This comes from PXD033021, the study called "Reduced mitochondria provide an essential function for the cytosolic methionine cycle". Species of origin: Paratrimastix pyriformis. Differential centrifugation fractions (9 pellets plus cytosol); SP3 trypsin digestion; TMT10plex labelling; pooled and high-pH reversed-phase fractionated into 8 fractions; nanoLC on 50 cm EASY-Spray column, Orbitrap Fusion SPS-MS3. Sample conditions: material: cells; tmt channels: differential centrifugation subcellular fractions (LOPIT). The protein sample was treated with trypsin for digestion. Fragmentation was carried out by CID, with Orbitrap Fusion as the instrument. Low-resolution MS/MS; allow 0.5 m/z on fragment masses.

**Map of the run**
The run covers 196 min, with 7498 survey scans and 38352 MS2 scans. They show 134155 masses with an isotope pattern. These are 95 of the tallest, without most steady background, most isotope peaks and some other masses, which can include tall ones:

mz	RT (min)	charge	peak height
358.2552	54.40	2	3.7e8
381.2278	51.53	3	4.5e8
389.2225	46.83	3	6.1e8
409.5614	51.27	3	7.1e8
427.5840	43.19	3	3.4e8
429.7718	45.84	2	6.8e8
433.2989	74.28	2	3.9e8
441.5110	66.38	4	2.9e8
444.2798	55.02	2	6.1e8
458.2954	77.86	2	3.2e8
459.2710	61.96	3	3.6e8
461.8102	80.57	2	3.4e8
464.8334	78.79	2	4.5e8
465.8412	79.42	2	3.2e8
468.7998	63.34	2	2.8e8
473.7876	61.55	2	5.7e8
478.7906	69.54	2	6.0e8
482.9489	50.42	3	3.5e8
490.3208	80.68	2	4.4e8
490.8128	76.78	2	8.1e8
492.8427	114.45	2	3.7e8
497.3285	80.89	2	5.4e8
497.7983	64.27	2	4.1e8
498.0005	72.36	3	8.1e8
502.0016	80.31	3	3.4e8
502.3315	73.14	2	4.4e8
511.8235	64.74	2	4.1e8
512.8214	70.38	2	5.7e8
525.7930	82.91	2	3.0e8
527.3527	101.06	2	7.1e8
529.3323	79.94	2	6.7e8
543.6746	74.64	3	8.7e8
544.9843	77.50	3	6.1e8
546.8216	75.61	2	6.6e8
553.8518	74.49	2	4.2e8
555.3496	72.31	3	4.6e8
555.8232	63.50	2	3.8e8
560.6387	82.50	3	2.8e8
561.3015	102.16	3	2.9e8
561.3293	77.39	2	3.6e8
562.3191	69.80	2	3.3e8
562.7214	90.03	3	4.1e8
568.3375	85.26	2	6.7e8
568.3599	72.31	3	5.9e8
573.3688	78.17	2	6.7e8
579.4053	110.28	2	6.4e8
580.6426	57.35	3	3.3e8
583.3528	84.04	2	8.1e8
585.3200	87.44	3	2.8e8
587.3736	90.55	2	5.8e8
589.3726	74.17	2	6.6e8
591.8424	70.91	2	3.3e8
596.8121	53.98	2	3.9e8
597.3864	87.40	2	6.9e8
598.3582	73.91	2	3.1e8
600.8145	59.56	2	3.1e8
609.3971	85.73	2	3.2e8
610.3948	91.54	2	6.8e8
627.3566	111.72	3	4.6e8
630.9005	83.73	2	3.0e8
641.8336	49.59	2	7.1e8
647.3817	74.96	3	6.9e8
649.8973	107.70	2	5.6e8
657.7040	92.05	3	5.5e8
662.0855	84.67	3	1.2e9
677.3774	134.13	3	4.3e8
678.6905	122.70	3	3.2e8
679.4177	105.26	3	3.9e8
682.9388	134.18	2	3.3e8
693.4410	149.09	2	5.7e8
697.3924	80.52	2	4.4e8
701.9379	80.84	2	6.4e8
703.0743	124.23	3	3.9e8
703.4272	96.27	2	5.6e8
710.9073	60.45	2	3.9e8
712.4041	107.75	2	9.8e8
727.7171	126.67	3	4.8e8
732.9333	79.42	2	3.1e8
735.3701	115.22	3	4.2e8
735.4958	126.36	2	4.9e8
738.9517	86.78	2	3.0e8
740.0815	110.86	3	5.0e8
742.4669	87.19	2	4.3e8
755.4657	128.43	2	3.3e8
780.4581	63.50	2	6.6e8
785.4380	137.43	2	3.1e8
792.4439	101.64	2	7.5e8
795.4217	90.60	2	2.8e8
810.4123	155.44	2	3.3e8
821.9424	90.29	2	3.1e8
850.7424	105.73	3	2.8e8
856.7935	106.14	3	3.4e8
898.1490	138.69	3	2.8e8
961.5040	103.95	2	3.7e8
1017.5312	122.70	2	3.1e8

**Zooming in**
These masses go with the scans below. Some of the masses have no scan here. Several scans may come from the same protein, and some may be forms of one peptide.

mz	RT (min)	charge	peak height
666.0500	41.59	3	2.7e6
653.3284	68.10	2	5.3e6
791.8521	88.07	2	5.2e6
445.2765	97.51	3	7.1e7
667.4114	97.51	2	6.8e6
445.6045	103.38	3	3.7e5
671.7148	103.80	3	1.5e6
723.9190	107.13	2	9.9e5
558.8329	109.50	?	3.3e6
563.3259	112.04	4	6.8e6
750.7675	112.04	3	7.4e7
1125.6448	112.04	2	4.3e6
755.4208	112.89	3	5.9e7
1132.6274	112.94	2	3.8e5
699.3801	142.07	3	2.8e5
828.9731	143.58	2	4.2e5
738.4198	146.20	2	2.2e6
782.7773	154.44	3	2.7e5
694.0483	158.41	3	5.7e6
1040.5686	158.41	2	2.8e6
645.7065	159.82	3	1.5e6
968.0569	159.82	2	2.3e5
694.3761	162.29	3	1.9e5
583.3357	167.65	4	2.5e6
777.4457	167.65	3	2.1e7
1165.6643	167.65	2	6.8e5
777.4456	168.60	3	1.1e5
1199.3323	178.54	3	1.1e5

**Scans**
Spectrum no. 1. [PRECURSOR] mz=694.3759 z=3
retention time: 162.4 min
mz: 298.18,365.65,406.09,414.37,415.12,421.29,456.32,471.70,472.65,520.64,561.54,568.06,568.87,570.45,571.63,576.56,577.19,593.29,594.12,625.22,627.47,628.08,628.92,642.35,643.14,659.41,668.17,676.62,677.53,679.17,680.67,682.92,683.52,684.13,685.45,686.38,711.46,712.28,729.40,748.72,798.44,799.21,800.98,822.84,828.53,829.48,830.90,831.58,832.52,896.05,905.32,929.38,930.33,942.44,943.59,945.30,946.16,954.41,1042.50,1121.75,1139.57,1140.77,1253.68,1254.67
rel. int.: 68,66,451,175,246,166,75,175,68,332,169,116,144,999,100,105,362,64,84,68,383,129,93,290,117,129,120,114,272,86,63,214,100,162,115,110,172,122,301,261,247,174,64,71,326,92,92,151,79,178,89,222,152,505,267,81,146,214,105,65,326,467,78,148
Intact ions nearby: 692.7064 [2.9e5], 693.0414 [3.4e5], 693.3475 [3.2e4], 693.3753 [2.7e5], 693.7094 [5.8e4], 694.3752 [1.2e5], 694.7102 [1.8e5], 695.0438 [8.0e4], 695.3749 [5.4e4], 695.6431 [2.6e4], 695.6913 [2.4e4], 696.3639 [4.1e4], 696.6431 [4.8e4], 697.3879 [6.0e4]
Candidate sequences: {"(+229.16)-ALPMSVNPIMTQ(+0.98)FFVR": "high"}
Source protein: Ribosome production factor 1 (PAPYR_6219, A0ABQ8UI52)
Assigned peaks:
mz,ion
414.37,b2
421.29,y3
520.64,b8++
568.06,b9-H2O++ or y4
570.45,y9++
577.19,b9++
627.47,y10++
642.35,b4 or b10++
711.46,b5-H2O or y12-H2O++
729.40,b5
798.44,y6
828.53,b6
829.48,b6 isotope
830.90,b13++
929.38,y7
930.33,y7 isotope
942.44,b7
943.59,b7 isotope
954.41,b15++
1042.50,y8
1139.57,y9
1253.68,y10

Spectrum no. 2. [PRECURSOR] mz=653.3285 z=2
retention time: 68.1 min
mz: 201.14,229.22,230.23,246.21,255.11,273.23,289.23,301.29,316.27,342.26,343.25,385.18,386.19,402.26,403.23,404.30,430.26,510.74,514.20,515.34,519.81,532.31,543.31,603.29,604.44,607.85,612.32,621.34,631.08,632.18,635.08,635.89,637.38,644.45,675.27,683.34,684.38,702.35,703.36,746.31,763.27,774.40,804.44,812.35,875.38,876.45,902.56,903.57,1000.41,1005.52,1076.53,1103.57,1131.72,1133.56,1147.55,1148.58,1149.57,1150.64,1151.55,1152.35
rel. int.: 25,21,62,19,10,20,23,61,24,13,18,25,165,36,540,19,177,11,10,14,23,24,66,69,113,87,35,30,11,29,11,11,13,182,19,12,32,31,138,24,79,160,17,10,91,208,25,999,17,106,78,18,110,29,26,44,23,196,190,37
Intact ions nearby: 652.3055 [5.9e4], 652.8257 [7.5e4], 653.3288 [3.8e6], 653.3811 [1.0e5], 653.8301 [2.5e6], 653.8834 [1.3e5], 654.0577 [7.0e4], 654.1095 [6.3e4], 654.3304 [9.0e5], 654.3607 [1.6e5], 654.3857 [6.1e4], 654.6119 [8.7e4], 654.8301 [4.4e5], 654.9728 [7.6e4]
Candidate sequences: {"(+229.16)-AELC(+57.02)AEPMR": "very high"}
Source protein: Ribosome production factor 1 (PAPYR_6219, A0ABQ8UI52)
Assigned peaks:
mz,ion
273.23,a1
289.23,y2-NH3
301.29,b1
385.18,y3-H2O
386.19,y3-NH3
402.26,a2
403.23,y3
404.30,y3 isotope
430.26,b2
532.31,y4
543.31,b3
603.29,y5
644.45,p-H2O++
703.36,b4
746.31,y6-NH3
763.27,y6
774.40,b5
875.38,a6
876.45,y7
903.57,b6
1005.52,y8
1131.72,b8

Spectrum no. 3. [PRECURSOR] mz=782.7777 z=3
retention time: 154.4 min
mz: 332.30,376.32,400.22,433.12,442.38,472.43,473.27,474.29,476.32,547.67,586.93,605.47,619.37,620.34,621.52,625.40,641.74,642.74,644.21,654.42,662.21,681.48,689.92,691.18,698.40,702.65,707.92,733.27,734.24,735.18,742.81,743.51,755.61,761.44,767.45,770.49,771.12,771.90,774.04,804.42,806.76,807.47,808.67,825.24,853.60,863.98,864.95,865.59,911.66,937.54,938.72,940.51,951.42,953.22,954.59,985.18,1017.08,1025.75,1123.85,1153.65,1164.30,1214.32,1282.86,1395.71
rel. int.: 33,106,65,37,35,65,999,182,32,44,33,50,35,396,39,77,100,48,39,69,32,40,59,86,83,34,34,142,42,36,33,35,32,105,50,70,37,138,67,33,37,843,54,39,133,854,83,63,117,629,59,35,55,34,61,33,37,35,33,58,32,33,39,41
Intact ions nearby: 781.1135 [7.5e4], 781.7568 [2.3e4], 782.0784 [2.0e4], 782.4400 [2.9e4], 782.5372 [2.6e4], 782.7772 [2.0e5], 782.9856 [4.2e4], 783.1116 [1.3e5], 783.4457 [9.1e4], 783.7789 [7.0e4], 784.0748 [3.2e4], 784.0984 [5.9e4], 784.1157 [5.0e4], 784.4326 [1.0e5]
Candidate sequences: {"(+229.16)-GLPQDITAQEIM(+15.99)ALFPK(+229.16)": "very high"}
Source protein: Ribosome production factor 1 (PAPYR_6219, A0ABQ8UI52)
Assigned peaks:
mz,ion
376.32,y1
400.22,b2
473.27,y2
474.29,y2 isotope
620.34,y3
621.52,y3 isotope
625.40,b4
641.74,b10++
698.40,b11++
733.27,y4
734.24,y4 isotope
771.90,b12++
804.42,y5
807.47,b13++
853.60,b6
863.98,b14++
937.54,b15++
951.42,y6
954.59,b7
1025.75,b8
1153.65,b9
1282.86,b10
1395.71,b11

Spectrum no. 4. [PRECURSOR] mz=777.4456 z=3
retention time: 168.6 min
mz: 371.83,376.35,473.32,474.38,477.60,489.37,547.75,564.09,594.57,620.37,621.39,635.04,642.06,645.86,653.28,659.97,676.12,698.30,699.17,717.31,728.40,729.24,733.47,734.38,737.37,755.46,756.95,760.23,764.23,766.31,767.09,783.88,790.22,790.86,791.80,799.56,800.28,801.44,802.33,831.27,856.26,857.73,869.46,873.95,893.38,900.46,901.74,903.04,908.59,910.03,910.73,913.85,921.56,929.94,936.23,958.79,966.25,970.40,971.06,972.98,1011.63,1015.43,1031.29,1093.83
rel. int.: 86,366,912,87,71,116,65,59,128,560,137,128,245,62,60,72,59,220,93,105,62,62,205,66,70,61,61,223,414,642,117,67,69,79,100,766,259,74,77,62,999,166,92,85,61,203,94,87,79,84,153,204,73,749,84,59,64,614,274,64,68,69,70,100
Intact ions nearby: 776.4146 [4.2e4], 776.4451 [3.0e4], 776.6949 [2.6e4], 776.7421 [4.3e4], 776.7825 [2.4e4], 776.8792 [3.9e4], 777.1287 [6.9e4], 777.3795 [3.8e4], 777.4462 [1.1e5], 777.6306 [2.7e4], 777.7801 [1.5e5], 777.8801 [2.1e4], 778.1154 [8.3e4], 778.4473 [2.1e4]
Compared with scan 3, this peptide measures about 16.00 Da lighter. Shared peaks include that scan's b10++, b11++, y1, y2, y3 and y4. Shifted by that mass, divided by the ion's charge: scan 3's b12++ to 764.23, b13++ to 799.56, b14++ to 856.26, b15++ to 929.94.
Candidate sequences: {"(+229.16)-GLPQDITAQEIMALFPK(+229.16)": "high"}
Source protein: Ribosome production factor 1 (PAPYR_6219, A0ABQ8UI52)
Assigned peaks:
mz,ion
376.35,y1
473.32,y2
474.38,y2 isotope
620.37,y3
621.39,y3 isotope
642.06,b10++
653.28,y9++
698.30,b11++
733.47,y4
734.38,y4 isotope
764.23,b12++
799.56,b13++
856.26,b14++
929.94,b15++
966.25,y15++

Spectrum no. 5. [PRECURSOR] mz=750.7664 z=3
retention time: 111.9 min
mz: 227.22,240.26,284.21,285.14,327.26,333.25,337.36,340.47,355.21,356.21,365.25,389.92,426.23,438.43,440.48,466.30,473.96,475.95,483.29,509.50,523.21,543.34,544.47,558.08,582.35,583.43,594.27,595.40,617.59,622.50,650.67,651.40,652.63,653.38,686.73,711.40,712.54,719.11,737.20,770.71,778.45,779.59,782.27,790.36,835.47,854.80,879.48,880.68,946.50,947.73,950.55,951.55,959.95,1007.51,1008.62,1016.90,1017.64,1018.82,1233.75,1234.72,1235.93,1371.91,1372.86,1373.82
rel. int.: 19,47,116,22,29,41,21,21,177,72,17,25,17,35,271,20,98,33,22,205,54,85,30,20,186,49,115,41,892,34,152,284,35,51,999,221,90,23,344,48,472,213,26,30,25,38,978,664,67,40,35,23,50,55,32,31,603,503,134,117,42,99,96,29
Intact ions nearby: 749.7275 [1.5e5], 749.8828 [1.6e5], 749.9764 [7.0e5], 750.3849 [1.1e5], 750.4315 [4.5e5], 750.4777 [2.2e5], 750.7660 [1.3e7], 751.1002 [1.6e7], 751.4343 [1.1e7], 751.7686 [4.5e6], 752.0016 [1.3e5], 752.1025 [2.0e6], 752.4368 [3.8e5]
Candidate sequences: {"(+229.16)-GPVVPVPAAPEGAPAPAPIASR": "very high"}
Source protein: Ribosome production factor 1 (PAPYR_6219, A0ABQ8UI52)
Assigned peaks:
mz,ion
333.25,y3
440.48,y9++
473.96,b8++
475.95,y10++
483.29,b3
509.50,b9++
543.34,y5
544.47,y5 isotope
582.35,b4
583.43,b4 isotope
617.59,y13++
622.50,b11++
650.67,b12++
686.73,b13++
711.40,y7
712.54,y7 isotope
737.20,y16++
778.45,b6
779.59,b6 isotope
879.48,y9
880.68,y9 isotope
946.50,b8
950.55,y10
951.55,y10 isotope
1007.51,y11
1008.62,y11 isotope
1017.64,b9
1233.75,y13
1234.72,y13 isotope
1371.91,b13
1372.86,b13 isotope

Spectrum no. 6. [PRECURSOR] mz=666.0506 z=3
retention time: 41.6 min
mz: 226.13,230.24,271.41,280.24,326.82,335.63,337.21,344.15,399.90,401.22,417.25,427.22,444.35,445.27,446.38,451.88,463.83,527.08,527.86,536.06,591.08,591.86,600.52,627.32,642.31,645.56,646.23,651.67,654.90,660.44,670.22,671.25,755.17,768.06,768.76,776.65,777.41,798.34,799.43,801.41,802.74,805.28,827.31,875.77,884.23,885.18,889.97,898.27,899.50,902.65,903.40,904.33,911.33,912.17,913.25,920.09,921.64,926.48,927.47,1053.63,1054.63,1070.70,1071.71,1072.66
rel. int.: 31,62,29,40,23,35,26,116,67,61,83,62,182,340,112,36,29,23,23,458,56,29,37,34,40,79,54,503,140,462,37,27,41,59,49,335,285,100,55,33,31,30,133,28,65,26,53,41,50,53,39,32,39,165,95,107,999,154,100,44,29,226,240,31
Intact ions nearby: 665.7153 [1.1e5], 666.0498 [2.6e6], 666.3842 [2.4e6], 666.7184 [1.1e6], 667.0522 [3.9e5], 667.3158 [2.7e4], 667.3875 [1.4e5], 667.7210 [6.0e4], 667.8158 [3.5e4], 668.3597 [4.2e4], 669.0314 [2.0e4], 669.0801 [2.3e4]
Candidate sequences: {"(+229.16)-NTPQQQPATK(+229.16)PATR": "very high"}
Source protein: Ribosome production factor 1 (PAPYR_6219, A0ABQ8UI52)
Assigned peaks:
mz,ion
344.15,b1
417.25,a2
444.35,y4
445.27,b2
446.38,b2 isotope
536.06,y8++
654.90,y10-H2O++
660.44,p-H2O+++
776.65,y12++
798.34,b5
799.43,b5 isotope
801.41,y5
827.31,y13++
926.48,b6
927.47,b6 isotope
1070.70,y8

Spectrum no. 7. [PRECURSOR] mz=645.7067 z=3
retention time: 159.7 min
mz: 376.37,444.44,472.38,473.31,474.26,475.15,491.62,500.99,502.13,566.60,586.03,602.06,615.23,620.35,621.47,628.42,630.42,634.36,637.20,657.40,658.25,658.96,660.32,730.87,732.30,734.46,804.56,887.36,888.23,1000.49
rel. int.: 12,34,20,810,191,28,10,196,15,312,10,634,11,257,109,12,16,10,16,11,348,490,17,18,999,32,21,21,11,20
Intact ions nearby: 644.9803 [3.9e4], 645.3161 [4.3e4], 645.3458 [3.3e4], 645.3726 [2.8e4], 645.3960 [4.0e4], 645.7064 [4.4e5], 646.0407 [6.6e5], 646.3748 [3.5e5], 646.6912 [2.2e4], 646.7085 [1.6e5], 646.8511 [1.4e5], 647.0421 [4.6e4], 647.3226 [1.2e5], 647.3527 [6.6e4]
Relative to scan 4, this peptide measures about 395.22 Da lighter. Shared peaks include that scan's y2 and y3. Moved by the same mass, divided by the ion's charge: scan 4's b10++ to 444.44 (b6++ here), b11++ to 500.99 (b7++ here), b12++ to 566.60 (b8++ here), b13++ to 602.06 (b9++ here), b14++ to 658.25 (b10++ here).
Candidate sequences: {"(+229.16)-DITAQEIMALFPK(+229.16)": "very high"}
Source protein: Ribosome production factor 1 (PAPYR_6219, A0ABQ8UI52)
Assigned peaks:
mz,ion
444.44,b6++
473.31,y2
474.26,y2 isotope
500.99,b7++
566.60,b8++
602.06,b9++
620.35,y3
621.47,y3 isotope
658.25,b10++
732.30,b11++
804.56,y5
887.36,b6
888.23,b6 isotope
1000.49,b7

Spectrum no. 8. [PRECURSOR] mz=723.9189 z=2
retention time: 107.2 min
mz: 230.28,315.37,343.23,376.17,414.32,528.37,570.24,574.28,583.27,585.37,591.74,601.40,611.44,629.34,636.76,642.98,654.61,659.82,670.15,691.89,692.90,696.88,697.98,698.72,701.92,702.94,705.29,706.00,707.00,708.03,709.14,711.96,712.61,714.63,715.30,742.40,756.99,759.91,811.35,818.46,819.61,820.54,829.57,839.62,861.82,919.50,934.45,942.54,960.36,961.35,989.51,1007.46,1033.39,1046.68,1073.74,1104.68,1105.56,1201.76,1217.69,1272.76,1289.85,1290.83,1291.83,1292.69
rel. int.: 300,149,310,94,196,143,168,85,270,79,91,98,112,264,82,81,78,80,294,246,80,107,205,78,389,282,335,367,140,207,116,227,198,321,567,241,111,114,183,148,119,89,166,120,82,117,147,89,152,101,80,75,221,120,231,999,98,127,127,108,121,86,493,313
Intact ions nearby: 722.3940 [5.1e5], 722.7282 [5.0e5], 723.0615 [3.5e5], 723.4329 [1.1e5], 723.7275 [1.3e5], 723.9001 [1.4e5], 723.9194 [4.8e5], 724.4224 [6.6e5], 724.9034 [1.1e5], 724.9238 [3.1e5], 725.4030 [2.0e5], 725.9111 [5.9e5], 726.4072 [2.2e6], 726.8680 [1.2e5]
Candidate sequences: {"(+229.16)-IANTISMLQAR": "very high"}
Source protein: Ribosome production factor 1 (PAPYR_6219, A0ABQ8UI52)
Assigned peaks:
mz,ion
315.37,a1
343.23,b1
414.32,b2
528.37,b3
601.40,a4
611.44,b4-H2O
629.34,b4
705.29,y6
715.30,p-H2O++
742.40,b5
811.35,b6-H2O
818.46,y7
829.57,b6
919.50,y8
942.54,b7-H2O
960.36,b7
961.35,b7 isotope
1033.39,y9
1073.74,b8
1104.68,y10
1105.56,y10 isotope
1201.76,b9
1272.76,b10

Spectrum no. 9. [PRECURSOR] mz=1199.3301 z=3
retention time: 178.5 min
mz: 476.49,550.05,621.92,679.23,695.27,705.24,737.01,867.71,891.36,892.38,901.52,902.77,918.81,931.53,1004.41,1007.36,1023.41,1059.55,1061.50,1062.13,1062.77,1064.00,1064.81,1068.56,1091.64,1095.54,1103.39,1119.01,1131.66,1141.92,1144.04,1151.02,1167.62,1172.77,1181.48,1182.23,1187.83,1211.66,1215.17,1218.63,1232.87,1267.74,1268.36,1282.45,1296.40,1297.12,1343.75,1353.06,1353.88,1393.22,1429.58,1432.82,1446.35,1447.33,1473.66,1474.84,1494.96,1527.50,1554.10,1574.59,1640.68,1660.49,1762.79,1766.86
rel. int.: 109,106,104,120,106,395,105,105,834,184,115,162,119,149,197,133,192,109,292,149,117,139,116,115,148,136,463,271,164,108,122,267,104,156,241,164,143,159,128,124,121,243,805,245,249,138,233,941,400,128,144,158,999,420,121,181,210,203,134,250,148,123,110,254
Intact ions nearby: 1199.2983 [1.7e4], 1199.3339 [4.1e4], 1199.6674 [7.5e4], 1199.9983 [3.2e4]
Candidate sequences: {"(+229.16)-VAHPQGPINPAAASAN(+0.98)LALVLEGLGLWPYQAAR": "very low", "(+229.16)-VAHPQGPIN(+0.98)PAAASANLALVLEGLGLWPYQAAR": "very low", "(+229.16)-VAHPQ(+0.98)GPINPAAASANLALVLEGLGLWPYQAAR": "very low"}
Source protein: Ribosome production factor 1 (PAPYR_6219, A0ABQ8UI52), if the peptide is right
Assigned peaks (first sequence):
mz,ion
705.24,y6
891.36,y7
892.38,y7 isotope
1004.41,y8
1061.50,y9
1062.13,b20++
1119.01,b21++
1211.66,b23++
1268.36,b24++
1297.12,b25++
1353.06,b26++
1446.35,b27++
1473.66,y13
1494.96,b28++
1640.68,b30++

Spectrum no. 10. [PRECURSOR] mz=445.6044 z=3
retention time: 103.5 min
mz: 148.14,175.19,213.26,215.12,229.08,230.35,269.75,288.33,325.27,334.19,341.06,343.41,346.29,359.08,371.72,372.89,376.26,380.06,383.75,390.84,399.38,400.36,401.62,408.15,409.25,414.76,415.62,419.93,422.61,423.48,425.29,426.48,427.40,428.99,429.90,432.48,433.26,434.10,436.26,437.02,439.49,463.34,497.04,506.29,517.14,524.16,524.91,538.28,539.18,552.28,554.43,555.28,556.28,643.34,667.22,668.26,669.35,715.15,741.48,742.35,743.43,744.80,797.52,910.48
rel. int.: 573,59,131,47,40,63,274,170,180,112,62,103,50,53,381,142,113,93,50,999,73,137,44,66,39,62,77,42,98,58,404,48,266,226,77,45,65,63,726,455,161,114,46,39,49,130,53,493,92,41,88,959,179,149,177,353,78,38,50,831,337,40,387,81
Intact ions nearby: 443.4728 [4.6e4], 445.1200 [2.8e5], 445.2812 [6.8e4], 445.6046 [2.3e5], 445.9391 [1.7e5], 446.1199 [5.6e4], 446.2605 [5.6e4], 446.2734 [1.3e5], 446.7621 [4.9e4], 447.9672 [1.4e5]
Candidate sequences: {"(+229.16)-LPN(+0.98)IELHIR": "very high"}
Source protein: Ribosome production factor 1 (PAPYR_6219, A0ABQ8UI52)
Assigned peaks:
mz,ion
175.19,y1
213.26,y3++
269.75,y4++
288.33,y2
325.27,y5-H2O++
334.19,y5++
343.41,b1
390.84,y6++
399.38,b5++
408.15,y3-NH3
425.29,y3
426.48,y3 isotope
524.16,b7++
538.28,y4
539.18,y4 isotope
555.28,b3
556.28,b3 isotope
667.22,y5
668.26,b4
669.35,b4 isotope
797.52,b5
910.48,b6

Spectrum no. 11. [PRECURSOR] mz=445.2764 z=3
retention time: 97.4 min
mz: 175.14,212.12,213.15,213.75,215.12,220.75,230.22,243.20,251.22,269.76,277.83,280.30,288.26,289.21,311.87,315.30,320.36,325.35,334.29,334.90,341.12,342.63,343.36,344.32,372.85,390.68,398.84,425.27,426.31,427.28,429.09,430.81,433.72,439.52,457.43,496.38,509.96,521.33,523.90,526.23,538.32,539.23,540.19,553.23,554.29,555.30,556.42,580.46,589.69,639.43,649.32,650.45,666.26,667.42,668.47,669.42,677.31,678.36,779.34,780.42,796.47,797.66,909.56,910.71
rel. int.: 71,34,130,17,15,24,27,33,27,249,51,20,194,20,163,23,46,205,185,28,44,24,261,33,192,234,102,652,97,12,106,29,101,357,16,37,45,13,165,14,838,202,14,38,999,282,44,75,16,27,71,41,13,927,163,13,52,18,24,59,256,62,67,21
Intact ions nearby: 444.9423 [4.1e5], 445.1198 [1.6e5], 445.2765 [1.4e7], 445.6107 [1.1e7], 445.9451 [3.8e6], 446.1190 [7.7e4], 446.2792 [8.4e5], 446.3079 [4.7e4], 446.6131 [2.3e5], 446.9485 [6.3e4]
Relative to scan 10, the neutral mass is about 0.98 Da lighter. Shared peaks include that scan's b7++, y1, y2, y3, y3++, y4, y4++ and y6++.
Candidate sequences: {"(+229.16)-LPNIELHIR": "very high"}
Source protein: Ribosome production factor 1 (PAPYR_6219, A0ABQ8UI52)
Assigned peaks:
mz,ion
175.14,y1
213.15,y3++
269.76,y4++
288.26,y2
315.30,a1
334.29,y5++ or b4++
343.36,b1
390.68,y6++
398.84,b5++
425.27,y3
426.31,y3 isotope
439.52,p-H2O+++
496.38,y8++
523.90,b7++
538.32,y4
539.23,y4 isotope
554.29,b3
555.30,b3 isotope
580.46,b8++
667.42,y5 or b4
780.42,y6
796.47,b5
797.66,b5 isotope
909.56,b6
910.71,b6 isotope

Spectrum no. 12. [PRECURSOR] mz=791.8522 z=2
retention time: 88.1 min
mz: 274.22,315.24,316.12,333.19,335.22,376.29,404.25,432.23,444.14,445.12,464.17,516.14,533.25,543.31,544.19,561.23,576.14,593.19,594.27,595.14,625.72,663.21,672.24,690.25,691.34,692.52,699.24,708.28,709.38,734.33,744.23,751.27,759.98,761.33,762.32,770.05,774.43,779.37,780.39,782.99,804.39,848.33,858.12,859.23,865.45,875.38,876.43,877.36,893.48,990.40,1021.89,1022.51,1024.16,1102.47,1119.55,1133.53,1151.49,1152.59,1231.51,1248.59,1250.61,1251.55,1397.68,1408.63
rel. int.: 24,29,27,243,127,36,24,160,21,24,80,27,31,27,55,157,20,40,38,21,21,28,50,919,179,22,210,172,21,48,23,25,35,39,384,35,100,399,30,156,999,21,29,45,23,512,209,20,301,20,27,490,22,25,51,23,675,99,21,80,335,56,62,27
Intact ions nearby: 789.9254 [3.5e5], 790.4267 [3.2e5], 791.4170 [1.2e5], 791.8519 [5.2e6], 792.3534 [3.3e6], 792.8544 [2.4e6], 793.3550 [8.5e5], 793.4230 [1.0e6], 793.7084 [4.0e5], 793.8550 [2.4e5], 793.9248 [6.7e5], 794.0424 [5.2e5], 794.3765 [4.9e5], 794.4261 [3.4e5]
Candidate sequences: {"NAFVEFANPEEC(+57.02)R": "very high"}
Source protein: Ribosome production factor 1 (PAPYR_6219, A0ABQ8UI52)
Assigned peaks:
mz,ion
315.24,b3-H2O
333.19,b3
335.22,y2
404.25,a4
432.23,b4
464.17,y3
533.25,a5
543.31,b5-H2O
544.19,b5-NH3
561.23,b5
593.19,y4
672.24,y5-H2O
690.25,y5
699.24,y11++
708.28,b6
709.38,b6 isotope
761.33,b7-H2O
779.37,b7
780.39,b7 isotope
782.99,p-H2O++
804.39,y6
865.45,a8
875.38,y7
893.48,b8
990.40,b9
1022.51,y8
1102.47,b10-NH3
1119.55,b10
1133.53,y9-H2O
1151.49,y9
1152.59,y9 isotope
1231.51,b11-NH3
1248.59,b11
1250.61,y10
1251.55,y10 isotope
1397.68,y11
1408.63,b12

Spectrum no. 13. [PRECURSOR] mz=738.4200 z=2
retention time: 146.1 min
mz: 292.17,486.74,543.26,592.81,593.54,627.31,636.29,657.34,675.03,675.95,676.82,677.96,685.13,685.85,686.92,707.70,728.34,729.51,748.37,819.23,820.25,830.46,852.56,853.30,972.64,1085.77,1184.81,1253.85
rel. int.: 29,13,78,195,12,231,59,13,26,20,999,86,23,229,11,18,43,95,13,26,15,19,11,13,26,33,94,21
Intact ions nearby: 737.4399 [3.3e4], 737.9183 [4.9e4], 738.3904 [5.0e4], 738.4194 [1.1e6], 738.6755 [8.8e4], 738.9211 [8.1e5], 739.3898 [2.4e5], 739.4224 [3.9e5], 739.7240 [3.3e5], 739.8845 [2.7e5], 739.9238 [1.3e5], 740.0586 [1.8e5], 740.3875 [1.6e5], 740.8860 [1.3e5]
Candidate sequences: {"(+229.16)-LQGEAPFLVSVS": "high"}
Source protein: Ribosome production factor 1 (PAPYR_6219, A0ABQ8UI52)
Assigned peaks:
mz,ion
292.17,y3
657.34,b4
728.34,b5
729.51,p-H2O++
819.23,y8
820.25,y8 isotope
972.64,b7
1085.77,b8
1184.81,b9
1253.85,b10-H2O

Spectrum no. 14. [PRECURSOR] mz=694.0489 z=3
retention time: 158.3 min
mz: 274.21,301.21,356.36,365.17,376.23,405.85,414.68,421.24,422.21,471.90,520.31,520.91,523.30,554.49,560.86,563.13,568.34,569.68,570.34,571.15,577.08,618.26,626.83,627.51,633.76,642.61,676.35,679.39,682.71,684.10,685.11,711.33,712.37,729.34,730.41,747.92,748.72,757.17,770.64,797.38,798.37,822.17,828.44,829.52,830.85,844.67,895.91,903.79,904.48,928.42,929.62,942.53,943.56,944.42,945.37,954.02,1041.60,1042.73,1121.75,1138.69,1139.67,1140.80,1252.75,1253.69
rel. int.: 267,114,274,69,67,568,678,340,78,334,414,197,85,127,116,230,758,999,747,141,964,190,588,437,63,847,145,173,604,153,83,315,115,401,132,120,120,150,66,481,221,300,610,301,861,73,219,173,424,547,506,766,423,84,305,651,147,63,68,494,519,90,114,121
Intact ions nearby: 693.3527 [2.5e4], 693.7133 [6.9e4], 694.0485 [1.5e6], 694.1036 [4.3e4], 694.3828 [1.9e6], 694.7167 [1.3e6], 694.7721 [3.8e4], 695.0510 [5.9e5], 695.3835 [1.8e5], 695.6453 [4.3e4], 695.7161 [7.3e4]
Against scan 1, the neutral mass is about 0.98 Da lighter. Shared peaks include that scan's b5, b6, b7, b8++, b9++, b13++ and y3.
Candidate sequences: {"(+229.16)-ALPMSVNPIMTQFFVR": "very high"}
Source protein: Ribosome production factor 1 (PAPYR_6219, A0ABQ8UI52)
Assigned peaks:
mz,ion
274.21,y2
301.21,b1
365.17,b5++
421.24,y3
422.21,y3 isotope
520.31,b8++
560.86,y9-H2O++
568.34,y4
569.68,y9++
577.08,b9++
626.83,y10++
642.61,b10++
676.35,y11++
679.39,y5-NH3
684.10,b11-H2O++
729.34,b5
730.41,b5 isotope
747.92,b12-H2O++
757.17,b12++
797.38,y6
798.37,y6 isotope
828.44,b6
829.52,b6 isotope
830.85,b13++
903.79,b14++
928.42,y7
942.53,b7
943.56,b7 isotope
1041.60,y8
1042.73,y8 isotope
1138.69,y9
1252.75,y10

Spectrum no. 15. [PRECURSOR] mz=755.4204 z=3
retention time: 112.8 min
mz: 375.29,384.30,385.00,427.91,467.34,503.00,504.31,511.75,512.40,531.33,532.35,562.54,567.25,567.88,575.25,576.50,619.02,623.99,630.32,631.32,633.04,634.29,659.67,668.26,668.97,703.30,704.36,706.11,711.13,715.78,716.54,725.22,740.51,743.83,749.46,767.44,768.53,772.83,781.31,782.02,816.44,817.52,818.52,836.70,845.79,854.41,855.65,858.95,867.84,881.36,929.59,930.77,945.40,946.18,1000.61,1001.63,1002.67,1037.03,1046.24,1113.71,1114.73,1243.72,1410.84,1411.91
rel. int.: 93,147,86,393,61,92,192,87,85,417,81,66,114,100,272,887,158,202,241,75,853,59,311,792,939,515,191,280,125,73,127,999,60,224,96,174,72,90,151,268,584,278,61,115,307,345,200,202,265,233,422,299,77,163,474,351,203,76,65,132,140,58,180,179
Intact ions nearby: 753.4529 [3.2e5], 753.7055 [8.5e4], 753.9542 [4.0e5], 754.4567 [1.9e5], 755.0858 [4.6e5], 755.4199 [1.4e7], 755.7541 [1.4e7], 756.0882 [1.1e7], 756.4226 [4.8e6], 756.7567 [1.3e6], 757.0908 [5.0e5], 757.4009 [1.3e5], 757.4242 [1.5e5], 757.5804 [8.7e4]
Candidate sequences: {"(+229.16)-TAEVHSPAEIAILQAELSR": "very high"}
Source protein: Ribosome production factor 1 (PAPYR_6219, A0ABQ8UI52)
Assigned peaks:
mz,ion
375.29,y3
384.30,b5++ or b2-H2O
427.91,b6++
504.31,y4
511.75,b8++
531.33,b3
532.35,b3 isotope
567.25,b9-H2O++
575.25,y5
576.50,b9++
623.99,b10-H2O++
630.32,b4
631.32,b4 isotope
633.04,b10++
668.26,b11++
703.30,y6
704.36,y6 isotope
706.11,y13++
715.78,b12-H2O++
725.22,b12++
740.51,y14-H2O++
767.44,b5
768.53,b5 isotope
781.31,b13++
816.44,y7
817.52,y7 isotope
845.79,b14++
854.41,b6
867.84,y16++
881.36,b15++
929.59,y8
930.77,y8 isotope
945.40,b16++
1000.61,y9
1001.63,y9 isotope
1113.71,y10
1410.84,y13
1411.91,y13 isotope

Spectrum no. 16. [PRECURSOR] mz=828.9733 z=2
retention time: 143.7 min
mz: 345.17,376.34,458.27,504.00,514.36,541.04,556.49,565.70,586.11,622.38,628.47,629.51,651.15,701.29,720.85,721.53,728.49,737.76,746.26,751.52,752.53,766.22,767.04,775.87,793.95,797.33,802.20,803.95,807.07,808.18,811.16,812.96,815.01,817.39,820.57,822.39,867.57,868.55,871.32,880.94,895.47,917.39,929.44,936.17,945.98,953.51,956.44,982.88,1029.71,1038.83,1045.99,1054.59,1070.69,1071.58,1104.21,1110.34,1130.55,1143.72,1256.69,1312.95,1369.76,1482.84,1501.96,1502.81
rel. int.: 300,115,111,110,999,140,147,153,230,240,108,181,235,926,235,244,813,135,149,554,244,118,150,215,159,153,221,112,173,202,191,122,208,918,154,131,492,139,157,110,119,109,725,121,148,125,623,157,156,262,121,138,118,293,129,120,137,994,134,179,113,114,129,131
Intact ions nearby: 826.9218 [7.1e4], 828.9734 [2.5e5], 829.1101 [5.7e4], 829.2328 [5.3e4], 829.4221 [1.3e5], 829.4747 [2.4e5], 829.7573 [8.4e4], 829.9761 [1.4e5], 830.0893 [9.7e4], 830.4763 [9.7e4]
Candidate sequences: {"(+229.16)-DLQDIDVDLLIR": "very high"}
Source protein: Ribosome production factor 1 (PAPYR_6219, A0ABQ8UI52)
Assigned peaks:
mz,ion
345.17,b1
458.27,b2
514.36,y4
586.11,b3
629.51,y5
701.29,b4
728.49,y6
797.33,b5-NH3
929.44,b6
956.44,y8
1054.59,y9-NH3
1071.58,y9
1143.72,b8
1256.69,b9
1312.95,y11
1369.76,b10
1482.84,b11

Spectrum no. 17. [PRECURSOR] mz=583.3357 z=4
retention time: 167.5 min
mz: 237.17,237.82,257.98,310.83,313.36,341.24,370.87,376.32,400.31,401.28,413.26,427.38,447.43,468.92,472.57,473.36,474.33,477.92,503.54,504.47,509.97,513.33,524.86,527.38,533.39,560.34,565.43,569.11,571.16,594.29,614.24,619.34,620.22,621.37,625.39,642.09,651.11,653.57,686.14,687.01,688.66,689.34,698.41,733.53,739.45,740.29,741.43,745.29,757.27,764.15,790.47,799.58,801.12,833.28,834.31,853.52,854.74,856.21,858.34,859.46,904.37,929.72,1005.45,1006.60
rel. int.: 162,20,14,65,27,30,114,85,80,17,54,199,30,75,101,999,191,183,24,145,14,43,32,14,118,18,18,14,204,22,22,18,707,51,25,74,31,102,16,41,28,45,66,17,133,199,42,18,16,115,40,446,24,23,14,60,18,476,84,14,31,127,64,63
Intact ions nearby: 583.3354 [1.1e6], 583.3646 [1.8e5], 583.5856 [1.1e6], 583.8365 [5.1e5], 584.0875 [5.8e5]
Same neutral mass as scan 4, at another charge. Shared peaks include that scan's b11++, b12++, b13++, b14++, b15++, y1, y2 and y9++.
Candidate sequences: {"(+229.16)-GLPQDITAQEIMALFPK(+229.16)": "very high"}
Source protein: Ribosome production factor 1 (PAPYR_6219, A0ABQ8UI52)
Assigned peaks:
mz,ion
237.17,y2++
310.83,y3++
370.87,b5++
376.32,y1
400.31,b2
401.28,b2 isotope
427.38,b6++
473.36,y2
474.33,y2 isotope
477.92,b7++
504.47,b8-H2O++
513.33,b8++
524.86,y7++
625.39,b4
642.09,b10++
653.57,y9++
698.41,b11++
739.45,y11++
740.29,b5
741.43,b5 isotope
764.15,b12++
790.47,b13-H2O++
799.58,b13++
856.21,b14++
929.72,b15++

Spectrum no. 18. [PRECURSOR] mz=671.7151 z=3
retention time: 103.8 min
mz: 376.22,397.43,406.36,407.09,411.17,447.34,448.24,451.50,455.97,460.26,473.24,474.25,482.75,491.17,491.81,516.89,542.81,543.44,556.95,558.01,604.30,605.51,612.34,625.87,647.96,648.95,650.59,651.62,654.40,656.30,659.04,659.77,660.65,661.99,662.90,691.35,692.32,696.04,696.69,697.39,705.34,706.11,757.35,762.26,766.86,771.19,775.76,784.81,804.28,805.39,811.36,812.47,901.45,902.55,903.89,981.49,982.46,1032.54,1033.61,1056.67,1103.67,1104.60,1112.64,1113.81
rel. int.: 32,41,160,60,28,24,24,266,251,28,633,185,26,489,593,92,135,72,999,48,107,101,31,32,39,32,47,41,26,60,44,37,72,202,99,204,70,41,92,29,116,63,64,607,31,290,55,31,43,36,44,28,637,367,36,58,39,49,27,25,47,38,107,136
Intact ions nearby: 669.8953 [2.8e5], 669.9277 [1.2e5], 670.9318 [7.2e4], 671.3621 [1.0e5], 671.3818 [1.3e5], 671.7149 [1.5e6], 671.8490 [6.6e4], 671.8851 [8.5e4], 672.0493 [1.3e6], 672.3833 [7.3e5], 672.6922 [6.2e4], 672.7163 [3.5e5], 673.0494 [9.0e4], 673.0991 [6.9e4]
Candidate sequences: {"(+229.16)-TEITHVAMPISMPK(+229.16)": "very high"}
Source protein: Ribosome production factor 1 (PAPYR_6219, A0ABQ8UI52)
Assigned peaks:
mz,ion
376.22,y1
406.36,b5++
451.50,y6++
455.97,b6++
460.26,b2
473.24,y2
474.25,y2 isotope
491.17,b7++
516.89,y7++
556.95,b8++
604.30,y3
656.30,b4-H2O
661.99,b10++
691.35,y4
692.32,y4 isotope
705.34,b11++
771.19,b12++
811.36,b5
812.47,b5 isotope
901.45,y6
902.55,y6 isotope
981.49,b7
982.46,b7 isotope
1032.54,y7
1033.61,y7 isotope
1103.67,y8
1104.60,y8 isotope
1112.64,b8

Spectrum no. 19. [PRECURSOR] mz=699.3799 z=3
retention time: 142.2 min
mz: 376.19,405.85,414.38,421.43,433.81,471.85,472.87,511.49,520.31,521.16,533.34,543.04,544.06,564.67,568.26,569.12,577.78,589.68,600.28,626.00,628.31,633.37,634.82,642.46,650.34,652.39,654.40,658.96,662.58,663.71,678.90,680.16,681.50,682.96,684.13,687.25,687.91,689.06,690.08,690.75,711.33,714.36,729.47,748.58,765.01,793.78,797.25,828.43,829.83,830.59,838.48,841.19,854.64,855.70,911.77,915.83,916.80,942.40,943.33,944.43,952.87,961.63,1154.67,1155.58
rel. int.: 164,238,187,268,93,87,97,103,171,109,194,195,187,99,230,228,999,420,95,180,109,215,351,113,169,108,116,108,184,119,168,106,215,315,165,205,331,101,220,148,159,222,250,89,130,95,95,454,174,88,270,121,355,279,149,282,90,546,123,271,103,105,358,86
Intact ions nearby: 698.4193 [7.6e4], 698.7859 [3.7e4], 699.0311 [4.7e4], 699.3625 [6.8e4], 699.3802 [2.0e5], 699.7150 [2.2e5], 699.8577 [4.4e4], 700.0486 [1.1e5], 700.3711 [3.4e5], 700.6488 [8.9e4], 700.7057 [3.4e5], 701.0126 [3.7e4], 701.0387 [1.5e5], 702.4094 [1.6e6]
Against scan 14, the neutral mass is about 15.99 Da heavier. Recurring here: scan 14's b5, b6, b7, y4 and y6. Moved by the same mass, divided by the ion's charge: that scan's b10++ to 650.34, b12++ to 765.01, b13++ to 838.48, y7 to 944.43, y9 to 1154.67.
Candidate sequences: {"(+229.16)-ALPMSVNPIM(+15.99)TQFFVR": "very high"}
Source protein: Ribosome production factor 1 (PAPYR_6219, A0ABQ8UI52)
Assigned peaks:
mz,ion
414.38,b2
472.87,y7++
511.49,b3 or b8-H2O++
520.31,b8++ or y8-H2O++
568.26,y4
577.78,y9++
634.82,y10++
642.46,b4
650.34,b10++
711.33,b5-H2O
729.47,b5
765.01,b12++
797.25,y6
828.43,b6
838.48,b13++
942.40,b7
943.33,b7 isotope
944.43,y7
961.63,b15++
1154.67,y9
1155.58,y9 isotope

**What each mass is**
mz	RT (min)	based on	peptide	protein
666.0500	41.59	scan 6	(+229.16)-NTPQQQPATK(+229.16)PATR	Ribosome production factor 1 (A0ABQ8UI52)
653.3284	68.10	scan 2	(+229.16)-AELC(+57.02)AEPMR	Ribosome production factor 1 (A0ABQ8UI52)
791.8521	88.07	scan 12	NAFVEFANPEEC(+57.02)R	Ribosome production factor 1 (A0ABQ8UI52)
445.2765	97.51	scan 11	(+229.16)-LPNIELHIR	Ribosome production factor 1 (A0ABQ8UI52)
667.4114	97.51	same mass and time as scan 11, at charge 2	(+229.16)-LPNIELHIR	Ribosome production factor 1 (A0ABQ8UI52)
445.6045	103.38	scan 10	(+229.16)-LPN(+0.98)IELHIR	Ribosome production factor 1 (A0ABQ8UI52)
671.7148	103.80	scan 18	(+229.16)-TEITHVAMPISMPK(+229.16)	Ribosome production factor 1 (A0ABQ8UI52)
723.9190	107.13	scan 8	(+229.16)-IANTISMLQAR	Ribosome production factor 1 (A0ABQ8UI52)
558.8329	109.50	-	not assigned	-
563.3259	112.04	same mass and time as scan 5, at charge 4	(+229.16)-GPVVPVPAAPEGAPAPAPIASR	Ribosome production factor 1 (A0ABQ8UI52)
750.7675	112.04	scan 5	(+229.16)-GPVVPVPAAPEGAPAPAPIASR	Ribosome production factor 1 (A0ABQ8UI52)
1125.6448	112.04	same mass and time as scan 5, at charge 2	(+229.16)-GPVVPVPAAPEGAPAPAPIASR	Ribosome production factor 1 (A0ABQ8UI52)
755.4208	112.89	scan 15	(+229.16)-TAEVHSPAEIAILQAELSR	Ribosome production factor 1 (A0ABQ8UI52)
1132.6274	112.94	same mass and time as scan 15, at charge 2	(+229.16)-TAEVHSPAEIAILQAELSR	Ribosome production factor 1 (A0ABQ8UI52)
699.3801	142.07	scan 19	(+229.16)-ALPMSVNPIM(+15.99)TQFFVR	Ribosome production factor 1 (A0ABQ8UI52)
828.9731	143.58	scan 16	(+229.16)-DLQDIDVDLLIR	Ribosome production factor 1 (A0ABQ8UI52)
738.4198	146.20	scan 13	(+229.16)-LQGEAPFLVSVS	Ribosome production factor 1 (A0ABQ8UI52)
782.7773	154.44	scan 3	(+229.16)-GLPQDITAQEIM(+15.99)ALFPK(+229.16)	Ribosome production factor 1 (A0ABQ8UI52)
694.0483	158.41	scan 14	(+229.16)-ALPMSVNPIMTQFFVR	Ribosome production factor 1 (A0ABQ8UI52)
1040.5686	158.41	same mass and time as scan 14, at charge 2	(+229.16)-ALPMSVNPIMTQFFVR	Ribosome production factor 1 (A0ABQ8UI52)
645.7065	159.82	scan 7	(+229.16)-DITAQEIMALFPK(+229.16)	Ribosome production factor 1 (A0ABQ8UI52)
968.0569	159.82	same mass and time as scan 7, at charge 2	(+229.16)-DITAQEIMALFPK(+229.16)	Ribosome production factor 1 (A0ABQ8UI52)
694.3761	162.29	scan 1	(+229.16)-ALPMSVNPIMTQ(+0.98)FFVR	Ribosome production factor 1 (A0ABQ8UI52)
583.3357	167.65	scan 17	(+229.16)-GLPQDITAQEIMALFPK(+229.16)	Ribosome production factor 1 (A0ABQ8UI52)
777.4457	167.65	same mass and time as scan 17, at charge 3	(+229.16)-GLPQDITAQEIMALFPK(+229.16)	Ribosome production factor 1 (A0ABQ8UI52)
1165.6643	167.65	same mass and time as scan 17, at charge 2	(+229.16)-GLPQDITAQEIMALFPK(+229.16)	Ribosome production factor 1 (A0ABQ8UI52)
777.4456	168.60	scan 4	(+229.16)-GLPQDITAQEIMALFPK(+229.16)	Ribosome production factor 1 (A0ABQ8UI52)
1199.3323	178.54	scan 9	(+229.16)-VAHPQGPINPAAASAN(+0.98)LALVLEGLGLWPYQAAR (only a guess)	Ribosome production factor 1 (A0ABQ8UI52), if the peptide is right

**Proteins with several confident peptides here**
- Scans 1, 2, 3, 4, 5, 6, 7, 8, 10, 11, 12, 13, 14, 15, 16, 17, 18 and 19: 13 peptides of Ribosome production factor 1 (PAPYR_6219, A0ABQ8UI52). These scans cover residues 754-764, 865-883, 926-937, 1016-1032, 1045-1079, 1253-1261, 1287-1302, 1330-1343, 1399-1407, 1410-1423 and 1447-1458 of its 1488 residues. Scan 9 may belong here too.